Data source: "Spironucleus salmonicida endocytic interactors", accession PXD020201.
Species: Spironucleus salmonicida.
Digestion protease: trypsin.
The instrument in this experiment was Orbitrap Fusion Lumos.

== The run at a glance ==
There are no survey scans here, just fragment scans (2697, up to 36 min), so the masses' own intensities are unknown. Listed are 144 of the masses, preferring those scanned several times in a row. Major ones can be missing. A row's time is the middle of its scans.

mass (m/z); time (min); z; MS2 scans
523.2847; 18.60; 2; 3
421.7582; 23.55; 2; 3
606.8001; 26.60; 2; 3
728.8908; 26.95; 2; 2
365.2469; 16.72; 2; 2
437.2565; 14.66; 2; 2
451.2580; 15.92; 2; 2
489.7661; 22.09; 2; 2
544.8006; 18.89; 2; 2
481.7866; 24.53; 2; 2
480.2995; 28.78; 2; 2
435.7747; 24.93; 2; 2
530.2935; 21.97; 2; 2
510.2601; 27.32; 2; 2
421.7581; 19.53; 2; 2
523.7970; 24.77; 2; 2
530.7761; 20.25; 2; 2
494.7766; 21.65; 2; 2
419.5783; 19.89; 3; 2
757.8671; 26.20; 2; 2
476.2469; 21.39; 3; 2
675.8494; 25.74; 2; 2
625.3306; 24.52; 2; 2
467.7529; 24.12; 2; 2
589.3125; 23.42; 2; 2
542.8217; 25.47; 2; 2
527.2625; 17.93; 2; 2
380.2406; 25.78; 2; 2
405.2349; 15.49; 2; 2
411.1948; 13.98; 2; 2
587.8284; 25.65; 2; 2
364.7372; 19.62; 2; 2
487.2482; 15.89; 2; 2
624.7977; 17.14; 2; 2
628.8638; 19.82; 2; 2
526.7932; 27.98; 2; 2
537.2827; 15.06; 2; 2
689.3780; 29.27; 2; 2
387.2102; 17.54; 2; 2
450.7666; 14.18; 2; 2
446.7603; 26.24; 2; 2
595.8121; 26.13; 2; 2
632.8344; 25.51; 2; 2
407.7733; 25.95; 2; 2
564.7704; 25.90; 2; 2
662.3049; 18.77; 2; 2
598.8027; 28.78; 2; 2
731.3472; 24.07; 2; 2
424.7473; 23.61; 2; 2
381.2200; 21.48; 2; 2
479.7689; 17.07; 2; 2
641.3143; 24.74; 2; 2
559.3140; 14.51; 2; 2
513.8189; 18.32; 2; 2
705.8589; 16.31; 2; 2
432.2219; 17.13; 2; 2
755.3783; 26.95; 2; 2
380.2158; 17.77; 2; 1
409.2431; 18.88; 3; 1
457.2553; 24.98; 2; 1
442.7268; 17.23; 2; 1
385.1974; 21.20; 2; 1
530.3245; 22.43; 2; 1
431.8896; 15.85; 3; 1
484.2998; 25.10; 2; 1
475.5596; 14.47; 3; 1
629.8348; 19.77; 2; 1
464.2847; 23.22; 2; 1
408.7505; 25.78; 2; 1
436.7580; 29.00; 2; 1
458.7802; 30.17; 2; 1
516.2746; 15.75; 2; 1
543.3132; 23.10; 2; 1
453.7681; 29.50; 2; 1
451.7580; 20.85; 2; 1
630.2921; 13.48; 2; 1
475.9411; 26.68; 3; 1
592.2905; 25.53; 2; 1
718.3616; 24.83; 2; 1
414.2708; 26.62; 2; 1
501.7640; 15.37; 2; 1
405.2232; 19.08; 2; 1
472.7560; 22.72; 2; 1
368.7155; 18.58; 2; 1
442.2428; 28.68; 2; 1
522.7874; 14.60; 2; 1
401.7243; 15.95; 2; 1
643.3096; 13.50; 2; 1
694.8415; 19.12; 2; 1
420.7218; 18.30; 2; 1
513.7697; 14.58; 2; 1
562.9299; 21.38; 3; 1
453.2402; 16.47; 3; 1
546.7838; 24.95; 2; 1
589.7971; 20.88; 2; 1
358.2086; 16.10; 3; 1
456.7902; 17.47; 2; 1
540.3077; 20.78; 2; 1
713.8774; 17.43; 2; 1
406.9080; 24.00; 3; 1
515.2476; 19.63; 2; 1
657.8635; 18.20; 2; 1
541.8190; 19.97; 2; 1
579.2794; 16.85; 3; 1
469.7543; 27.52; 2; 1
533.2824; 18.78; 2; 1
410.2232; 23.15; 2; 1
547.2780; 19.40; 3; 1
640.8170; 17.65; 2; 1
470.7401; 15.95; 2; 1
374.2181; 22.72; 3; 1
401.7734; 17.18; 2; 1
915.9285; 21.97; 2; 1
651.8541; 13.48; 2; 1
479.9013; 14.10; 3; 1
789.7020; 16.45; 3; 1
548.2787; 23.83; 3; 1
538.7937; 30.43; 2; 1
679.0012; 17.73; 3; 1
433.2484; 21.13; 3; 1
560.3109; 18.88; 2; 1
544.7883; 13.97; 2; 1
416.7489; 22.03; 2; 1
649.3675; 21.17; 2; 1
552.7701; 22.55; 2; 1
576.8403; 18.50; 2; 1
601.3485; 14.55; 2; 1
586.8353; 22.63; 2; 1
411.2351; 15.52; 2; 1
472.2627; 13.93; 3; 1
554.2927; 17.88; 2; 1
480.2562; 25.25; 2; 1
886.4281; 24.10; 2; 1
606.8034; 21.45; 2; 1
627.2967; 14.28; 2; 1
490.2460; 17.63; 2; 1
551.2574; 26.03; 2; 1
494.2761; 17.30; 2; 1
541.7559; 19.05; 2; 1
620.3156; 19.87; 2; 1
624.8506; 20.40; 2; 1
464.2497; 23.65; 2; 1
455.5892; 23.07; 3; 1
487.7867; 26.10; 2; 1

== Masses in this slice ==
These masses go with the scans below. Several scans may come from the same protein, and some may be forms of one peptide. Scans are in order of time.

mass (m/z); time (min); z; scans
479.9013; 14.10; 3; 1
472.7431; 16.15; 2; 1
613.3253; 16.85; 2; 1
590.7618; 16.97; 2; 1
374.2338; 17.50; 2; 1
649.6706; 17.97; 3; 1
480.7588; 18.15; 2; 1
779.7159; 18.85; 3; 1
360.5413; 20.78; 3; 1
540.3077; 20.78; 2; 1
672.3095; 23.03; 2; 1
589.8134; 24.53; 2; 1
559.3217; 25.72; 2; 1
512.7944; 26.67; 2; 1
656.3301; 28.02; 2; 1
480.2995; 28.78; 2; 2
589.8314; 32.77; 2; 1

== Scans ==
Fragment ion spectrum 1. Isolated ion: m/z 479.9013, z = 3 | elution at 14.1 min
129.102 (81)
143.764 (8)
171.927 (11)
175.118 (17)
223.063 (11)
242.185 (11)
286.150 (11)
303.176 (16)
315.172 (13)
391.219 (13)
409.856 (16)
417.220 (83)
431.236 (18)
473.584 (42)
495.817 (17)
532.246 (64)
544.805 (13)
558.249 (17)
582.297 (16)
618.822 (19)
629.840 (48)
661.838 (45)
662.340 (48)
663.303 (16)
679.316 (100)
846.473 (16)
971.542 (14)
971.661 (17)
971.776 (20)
Rank 1: LKQNQM(ox)FDNQR
Estimated confidence: very strong, 99%
Annotated peaks:
- y1 +R, 175.118
- y2 +Q, 303.176
- y3 +N, 417.220
- y4 +D, 532.246
- y5 +F, 679.316
- b2 +LK, 242.185
- y2-NH3, 286.150

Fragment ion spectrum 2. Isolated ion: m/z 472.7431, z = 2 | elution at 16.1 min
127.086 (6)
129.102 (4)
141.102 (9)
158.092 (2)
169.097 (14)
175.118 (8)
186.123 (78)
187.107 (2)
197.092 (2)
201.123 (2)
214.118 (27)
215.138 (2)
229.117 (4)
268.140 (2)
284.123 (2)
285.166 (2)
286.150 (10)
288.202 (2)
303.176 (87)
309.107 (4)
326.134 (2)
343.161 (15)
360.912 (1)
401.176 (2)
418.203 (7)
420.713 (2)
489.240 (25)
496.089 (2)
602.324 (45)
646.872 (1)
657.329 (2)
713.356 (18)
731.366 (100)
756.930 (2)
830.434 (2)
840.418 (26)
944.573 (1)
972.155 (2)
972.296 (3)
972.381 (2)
Rank 1: NVEIADQR
Estimated confidence: very strong, 99%
Annotated peaks:
- y1 +R, 175.118
- y2 +Q, 303.176
- y3 +D, 418.203
- y4 +A, 489.240
- y5 +I, 602.324
- y6 +E, 731.366
- y7 +V, 830.434
- b2 +NV, 214.118
- b3 +E, 343.161
- y1-NH3, 158.092
- y2-H2O, 285.166
- y2-NH3, 286.150
- y3-NH3, 401.176
- y6-H2O, 713.356
- b2-NH3, 197.092
- b3-NH3, 326.134
- a2, 186.123
- int. VE-CO, 201.123
- int. VE, 229.117

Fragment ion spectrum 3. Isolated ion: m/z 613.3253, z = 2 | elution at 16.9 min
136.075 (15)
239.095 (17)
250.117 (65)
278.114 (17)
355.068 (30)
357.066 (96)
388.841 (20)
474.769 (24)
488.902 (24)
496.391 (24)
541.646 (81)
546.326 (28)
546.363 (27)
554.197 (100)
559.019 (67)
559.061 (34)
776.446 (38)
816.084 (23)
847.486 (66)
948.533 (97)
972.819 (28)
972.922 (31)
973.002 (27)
Rank 1: NYTAALKDTTK
Estimated confidence: strong, 90%
Annotated peaks:
- y7, 776.446
- y8 +A, 847.486
- y9 +T, 948.533
- y9++, 474.769
- b2 +NY, 278.114
- a2, 250.117
- imm Y, 136.075

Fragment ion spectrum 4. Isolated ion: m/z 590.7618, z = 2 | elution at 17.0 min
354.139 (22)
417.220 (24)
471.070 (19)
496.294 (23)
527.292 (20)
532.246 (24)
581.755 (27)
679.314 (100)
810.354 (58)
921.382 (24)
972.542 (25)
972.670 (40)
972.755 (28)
Against scan 1, the neutral mass is about 257.17 Da lighter. The peaks in common include scan 1's y3, y4 and y5.
Rank 1: QNQMFDNQR
Estimated confidence: very strong, 99%
Annotated peaks:
- y3 +NQR, 417.220
- y4 +D, 532.246
- y5 +F, 679.314
- y6 +M, 810.354
- y7-NH3, 921.382
- b3-NH3, 354.139
- precursor-H2O++, 581.755

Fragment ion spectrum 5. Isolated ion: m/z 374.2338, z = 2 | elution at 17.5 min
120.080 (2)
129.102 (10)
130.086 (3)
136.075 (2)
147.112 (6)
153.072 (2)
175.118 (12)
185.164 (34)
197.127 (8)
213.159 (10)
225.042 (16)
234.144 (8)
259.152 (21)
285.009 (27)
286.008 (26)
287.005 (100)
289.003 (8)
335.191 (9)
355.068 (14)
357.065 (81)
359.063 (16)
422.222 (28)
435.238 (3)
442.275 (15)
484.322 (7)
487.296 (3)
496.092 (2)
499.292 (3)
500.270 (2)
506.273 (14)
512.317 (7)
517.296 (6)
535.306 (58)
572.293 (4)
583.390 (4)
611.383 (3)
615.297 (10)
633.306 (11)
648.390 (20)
Rank 1: VLISTSK
Estimated confidence: strong, 95%
Annotated peaks:
- y1 +K, 147.112
- y2 +S, 234.144
- y3 +T, 335.191
- y4 +S, 422.222
- y5 +I, 535.306
- y6 +L, 648.390
- b2 +VL, 213.159
- y1-H2O, 129.102
- y1-NH3, 130.086
- y5-H2O, 517.296
- y5-H2O++, 259.152
- a2, 185.164

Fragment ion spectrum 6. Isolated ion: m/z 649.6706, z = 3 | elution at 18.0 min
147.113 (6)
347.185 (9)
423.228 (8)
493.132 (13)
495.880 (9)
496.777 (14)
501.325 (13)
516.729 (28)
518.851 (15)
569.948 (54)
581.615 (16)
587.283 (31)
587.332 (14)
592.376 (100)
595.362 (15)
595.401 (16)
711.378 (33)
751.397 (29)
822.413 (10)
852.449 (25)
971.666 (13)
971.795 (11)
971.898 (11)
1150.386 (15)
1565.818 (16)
Rank 1: QIRPTDQQQTAEYIQK
Estimated confidence: strong, 90%
Annotated peaks:
- y1 +K, 147.113
- y6, 751.397
- y7 +T, 852.449
- b6, 711.378
- b6-H2O++, 347.185
- b7-NH3, 822.413

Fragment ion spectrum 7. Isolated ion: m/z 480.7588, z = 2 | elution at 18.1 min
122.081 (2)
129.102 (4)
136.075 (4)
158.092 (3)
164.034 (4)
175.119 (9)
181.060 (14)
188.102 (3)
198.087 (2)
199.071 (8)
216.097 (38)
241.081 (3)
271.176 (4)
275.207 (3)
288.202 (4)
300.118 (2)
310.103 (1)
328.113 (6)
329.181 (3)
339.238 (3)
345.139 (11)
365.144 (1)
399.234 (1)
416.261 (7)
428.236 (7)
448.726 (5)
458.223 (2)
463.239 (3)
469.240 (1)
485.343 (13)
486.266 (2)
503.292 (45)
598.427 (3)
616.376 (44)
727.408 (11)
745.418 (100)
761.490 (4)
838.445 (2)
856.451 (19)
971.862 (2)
Rank 1: SQELSQLR
Estimated confidence: very strong, 99%
Annotated peaks:
- y1 +R, 175.119
- y2 +L, 288.202
- y3 +Q, 416.261
- y4 +S, 503.292
- y5 +L, 616.376
- y6 +E, 745.418
- b2 +SQ, 216.097
- b3 +E, 345.139
- b4 +L, 458.223
- y1-NH3, 158.092
- y2-NH3, 271.176
- y3-NH3, 399.234
- y4-NH3, 486.266
- y6-H2O, 727.408
- y7-NH3, 856.451
- y7-H2O++, 428.236
- b2-H2O, 198.087
- b2-NH3, 199.071
- b3-NH3, 328.113
- a2, 188.102
- int. LSQ, 329.181

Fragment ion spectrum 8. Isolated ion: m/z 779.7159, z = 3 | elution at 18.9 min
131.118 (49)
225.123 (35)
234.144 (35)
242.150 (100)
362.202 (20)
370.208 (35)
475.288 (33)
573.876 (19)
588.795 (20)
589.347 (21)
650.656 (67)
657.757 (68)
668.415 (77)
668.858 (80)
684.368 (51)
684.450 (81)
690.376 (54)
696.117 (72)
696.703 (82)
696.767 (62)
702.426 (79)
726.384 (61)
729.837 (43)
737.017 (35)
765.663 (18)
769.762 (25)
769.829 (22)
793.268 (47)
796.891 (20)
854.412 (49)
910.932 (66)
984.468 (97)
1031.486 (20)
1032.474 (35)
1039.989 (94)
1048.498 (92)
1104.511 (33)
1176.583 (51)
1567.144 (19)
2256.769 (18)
Rank 1: LQQFNNSESLDENKSQIQSK
Estimated confidence: strong, 90%
Annotated peaks:
- y2 +SK, 234.144
- y3 +Q, 362.202
- y4 +I, 475.288
- y6 +SQ, 690.376
- y10, 1176.583
- y10++, 588.795
- y14++, 796.891
- y16++ +NN, 910.932
- y17++ +F, 984.468
- y18++ +Q, 1048.498
- b2 +LQ, 242.150
- b3 +Q, 370.208
- y18-NH3++, 1039.989
- b2-NH3, 225.123

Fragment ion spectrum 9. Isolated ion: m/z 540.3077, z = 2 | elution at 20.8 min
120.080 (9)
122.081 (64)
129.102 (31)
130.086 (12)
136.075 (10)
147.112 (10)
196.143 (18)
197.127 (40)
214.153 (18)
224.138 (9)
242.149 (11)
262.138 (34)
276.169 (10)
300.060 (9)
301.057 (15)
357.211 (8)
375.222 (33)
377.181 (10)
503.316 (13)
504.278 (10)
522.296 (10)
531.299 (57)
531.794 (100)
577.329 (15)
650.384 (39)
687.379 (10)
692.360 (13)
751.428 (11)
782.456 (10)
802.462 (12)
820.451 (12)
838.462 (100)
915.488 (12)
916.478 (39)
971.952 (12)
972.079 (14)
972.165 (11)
Rank 1: QLSTFKIDK
Estimated confidence: very strong, 99%
Annotated peaks:
- y1 +K, 147.112
- y2 +D, 262.138
- y3 +I, 375.222
- y4 +K, 503.316
- y5 +F, 650.384
- y6 +T, 751.428
- y7 +S, 838.462
- b2 +QL, 242.149
- y1-H2O, 129.102
- y1-NH3, 130.086
- y3-H2O, 357.211
- y7-H2O, 820.451
- b2-H2O, 224.138
- b6-H2O, 687.379
- b8-H2O, 915.488
- b8-NH3, 916.478
- a2, 214.153
- precursor-H2O++, 531.299
- precursor-NH3++, 531.794
- int. FK, 276.169
- int. FKID, 504.278
- imm F, 120.080

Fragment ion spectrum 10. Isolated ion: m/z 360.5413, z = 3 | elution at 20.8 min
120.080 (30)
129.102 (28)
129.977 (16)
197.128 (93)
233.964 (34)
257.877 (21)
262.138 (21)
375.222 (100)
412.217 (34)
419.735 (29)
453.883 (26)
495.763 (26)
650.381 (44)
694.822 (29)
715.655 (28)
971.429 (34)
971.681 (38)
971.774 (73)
The same neutral mass as scan 9, at another charge and at about the same time. Shared peaks include scan 9's y2, y3 and y5.
Rank 1: QLSTFKIDK
Estimated confidence: very strong, 99%
Annotated peaks:
- y2 +DK, 262.138
- y3 +I, 375.222
- y5 +FK, 650.381
- y7++ +ST, 419.735
- y1-H2O, 129.102
- b4-H2O, 412.217
- imm F, 120.080

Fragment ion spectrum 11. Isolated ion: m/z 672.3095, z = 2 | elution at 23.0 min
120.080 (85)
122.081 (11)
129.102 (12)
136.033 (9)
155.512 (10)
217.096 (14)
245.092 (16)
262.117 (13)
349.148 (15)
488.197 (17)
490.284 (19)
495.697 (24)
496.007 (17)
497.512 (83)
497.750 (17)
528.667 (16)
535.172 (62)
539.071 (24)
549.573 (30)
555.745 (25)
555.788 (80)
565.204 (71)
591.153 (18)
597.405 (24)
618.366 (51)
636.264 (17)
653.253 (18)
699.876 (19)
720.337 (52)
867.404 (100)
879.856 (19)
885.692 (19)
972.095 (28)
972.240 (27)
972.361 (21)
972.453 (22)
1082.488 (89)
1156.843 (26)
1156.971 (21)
Rank 1: FNSQFDDTLEK
Estimated confidence: very strong, 99%
Annotated peaks:
- y4, 490.284
- y6 +DD, 720.337
- y7 +F, 867.404
- y9 +SQ, 1082.488
- b2 +FN, 262.117
- b3 +S, 349.148
- y1-H2O, 129.102
- b2-NH3, 245.092
- imm F, 120.080

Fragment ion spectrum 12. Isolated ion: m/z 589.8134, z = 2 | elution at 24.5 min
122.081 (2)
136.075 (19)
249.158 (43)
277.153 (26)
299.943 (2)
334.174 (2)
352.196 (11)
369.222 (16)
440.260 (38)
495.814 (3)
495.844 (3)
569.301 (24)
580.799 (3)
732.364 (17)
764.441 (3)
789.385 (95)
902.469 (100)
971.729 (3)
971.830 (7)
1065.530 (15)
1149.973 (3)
Rank 1: IYLGYEAPPR
Estimated confidence: very strong, 99%
Annotated peaks:
- y3 +PPR, 369.222
- y4 +A, 440.260
- y5 +E, 569.301
- y6 +Y, 732.364
- y7 +G, 789.385
- y8 +L, 902.469
- y9 +Y, 1065.530
- b2 +IY, 277.153
- y3-NH3, 352.196
- a2, 249.158
- precursor-H2O++, 580.799
- int. YLG, 334.174
- imm Y, 136.075

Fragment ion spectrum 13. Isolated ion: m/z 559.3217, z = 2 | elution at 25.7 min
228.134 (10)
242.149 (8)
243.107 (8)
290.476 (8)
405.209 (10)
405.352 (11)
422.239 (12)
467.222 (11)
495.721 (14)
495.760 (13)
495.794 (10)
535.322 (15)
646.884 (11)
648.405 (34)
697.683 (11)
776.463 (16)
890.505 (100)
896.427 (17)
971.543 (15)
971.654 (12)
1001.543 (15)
Rank 1: VQNQLLQFK
Estimated confidence: very strong, 99%
Annotated peaks:
- y3 +QFK, 422.239
- y4 +L, 535.322
- y5 +L, 648.405
- y6 +Q, 776.463
- y7 +N, 890.505
- b2 +VQ, 228.134
- y3-NH3, 405.209
- y8-NH3, 1001.543
- int. QL, 242.149
- int. QN, 243.107

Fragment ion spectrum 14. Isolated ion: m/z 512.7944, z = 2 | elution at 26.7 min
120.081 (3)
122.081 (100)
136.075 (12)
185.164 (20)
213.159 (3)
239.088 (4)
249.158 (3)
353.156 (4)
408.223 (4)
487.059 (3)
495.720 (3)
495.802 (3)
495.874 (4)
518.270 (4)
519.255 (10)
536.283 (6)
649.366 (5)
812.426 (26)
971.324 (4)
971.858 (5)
Rank 1: LVYLQNFK
Estimated confidence: very strong, 99%
Annotated peaks:
- y3 +NFK, 408.223
- y4 +Q, 536.283
- y5 +L, 649.366
- y6 +Y, 812.426
- b2 +LV, 213.159
- y4-H2O, 518.270
- y4-NH3, 519.255
- a2, 185.164
- imm F, 120.081
- imm Y, 136.075

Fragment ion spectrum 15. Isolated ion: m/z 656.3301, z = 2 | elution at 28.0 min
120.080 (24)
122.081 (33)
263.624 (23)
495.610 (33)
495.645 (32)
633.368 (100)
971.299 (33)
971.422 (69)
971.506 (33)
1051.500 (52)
Rank 1: FLSESDPIFTR
Estimated confidence: weak, 60%
Competing matches: none of these, weak, 40%
Annotated peaks:
- y5, 633.368
- y9, 1051.500
- imm F, 120.080

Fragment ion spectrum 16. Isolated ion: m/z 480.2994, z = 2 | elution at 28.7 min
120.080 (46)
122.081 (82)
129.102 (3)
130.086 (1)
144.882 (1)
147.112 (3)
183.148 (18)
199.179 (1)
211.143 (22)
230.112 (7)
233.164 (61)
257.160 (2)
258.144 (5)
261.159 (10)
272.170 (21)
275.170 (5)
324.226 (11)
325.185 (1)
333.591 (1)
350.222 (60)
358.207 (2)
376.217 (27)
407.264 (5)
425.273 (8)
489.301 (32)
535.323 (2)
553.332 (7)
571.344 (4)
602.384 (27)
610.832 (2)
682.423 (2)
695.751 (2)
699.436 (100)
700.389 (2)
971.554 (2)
Rank 1: FLPLITQK
Estimated confidence: very strong, 99%
Annotated peaks:
- y1 +K, 147.112
- y2 +Q, 275.170
- y3 +T, 376.217
- y4 +I, 489.301
- y5 +L, 602.384
- y6 +P, 699.436
- y6++, 350.222
- b2 +FL, 261.159
- b3 +P, 358.207
- y1-H2O, 129.102
- y1-NH3, 130.086
- y2-H2O, 257.160
- y2-NH3, 258.144
- a2, 233.164
- int. LP-CO, 183.148
- int. LP, 211.143
- int. TQ, 230.112
- int. LPL, 324.226
- int. PLIT, 425.273
- int. PLITQ, 553.332
- imm F, 120.080

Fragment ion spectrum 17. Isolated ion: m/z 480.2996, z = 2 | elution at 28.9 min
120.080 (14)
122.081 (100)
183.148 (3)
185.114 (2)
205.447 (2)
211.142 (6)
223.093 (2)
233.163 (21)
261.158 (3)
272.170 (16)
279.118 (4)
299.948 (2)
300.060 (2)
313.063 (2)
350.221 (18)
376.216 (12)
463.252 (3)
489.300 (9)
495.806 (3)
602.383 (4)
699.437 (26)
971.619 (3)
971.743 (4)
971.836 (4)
Same precursor as scan 16 and at about the same time. Shared peaks include scan 16's b2, y3, y4, y5, y6 and y6++.
Rank 1: FLPLITQK
Estimated confidence: very strong, 99%
Annotated peaks:
- y3 +TQK, 376.216
- y4 +I, 489.300
- y5 +L, 602.383
- y6 +P, 699.437
- y6++, 350.221
- b2 +FL, 261.158
- a2, 233.163
- int. LP-CO, 183.148
- int. LP, 211.142
- imm F, 120.080

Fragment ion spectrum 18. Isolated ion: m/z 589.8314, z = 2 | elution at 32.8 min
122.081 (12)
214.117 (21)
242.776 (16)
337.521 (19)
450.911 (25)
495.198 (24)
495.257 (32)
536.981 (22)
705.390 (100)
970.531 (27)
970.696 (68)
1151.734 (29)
Rank 1: VNFLPLSNFK
Estimated confidence: strong, 90%
Annotated peaks:
- y4, 495.257
- y6 +PL, 705.390
- b2 +VN, 214.117

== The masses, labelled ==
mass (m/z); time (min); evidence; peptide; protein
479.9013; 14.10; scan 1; LKQNQM(ox)FDNQR; SMC3 protein (V6LR19)
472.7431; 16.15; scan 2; NVEIADQR; SMC3 protein (V6LR19)
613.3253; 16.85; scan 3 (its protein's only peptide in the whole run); NYTAALKDTTK; Chaperone protein DnaJ (V6LGZ6) (rests on one peptide)
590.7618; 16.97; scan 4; QNQMFDNQR; SMC3 protein (V6LR19)
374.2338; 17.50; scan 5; VLISTSK; ZZ-type domain-containing protein (V6LUI3)
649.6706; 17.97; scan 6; QIRPTDQQQTAEYIQK; ZZ-type domain-containing protein (V6LUI3)
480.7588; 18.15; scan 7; SQELSQLR; Uncharacterized protein (A0A9P8RYI1)
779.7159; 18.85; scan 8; LQQFNNSESLDENKSQIQSK; SMC3 protein (V6LR19)
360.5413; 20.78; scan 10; QLSTFKIDK; Uncharacterized protein (A0A9P8RYI1)
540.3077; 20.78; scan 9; QLSTFKIDK; Uncharacterized protein (A0A9P8RYI1)
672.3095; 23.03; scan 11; FNSQFDDTLEK; SMC3 protein (V6LR19)
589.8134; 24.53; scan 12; IYLGYEAPPR; Uncharacterized protein (A0A9P8RYI1)
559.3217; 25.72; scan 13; VQNQLLQFK; SMC3 protein (V6LR19)
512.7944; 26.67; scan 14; LVYLQNFK; Uncharacterized protein (A0A9P8RYI1)
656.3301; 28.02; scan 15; FLSESDPIFTR (uncertain); ZZ-type domain-containing protein (V6LUI3), if the peptide is right
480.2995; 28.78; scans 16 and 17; FLPLITQK; Uncharacterized protein (A0A9P8RYI1)
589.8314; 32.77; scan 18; VNFLPLSNFK; SMC3 protein (V6LR19)

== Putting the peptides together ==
- Scans 1, 2, 4, 8, 11, 13 and 18: 7 peptides of SMC3 protein (SS50377_13743, V6LR19). These scans cover residues 321-340, 400-410, 504-513, 873-881 and 918-936 of its 1053 residues.
- Scans 5 and 6: 2 peptides of ZZ-type domain-containing protein (SS50377_12575, V6LUI3). These scans cover residues 447-453 and 1280-1295 of its 1581 residues. Scan 15 may belong here too.
- Scans 7, 9, 10, 12, 14, 16 and 17: 5 peptides of Uncharacterized protein (SS50377_23765, A0A9P8RYI1). These scans cover residues 80-87, 409-425 and 590-607 of its 852 residues.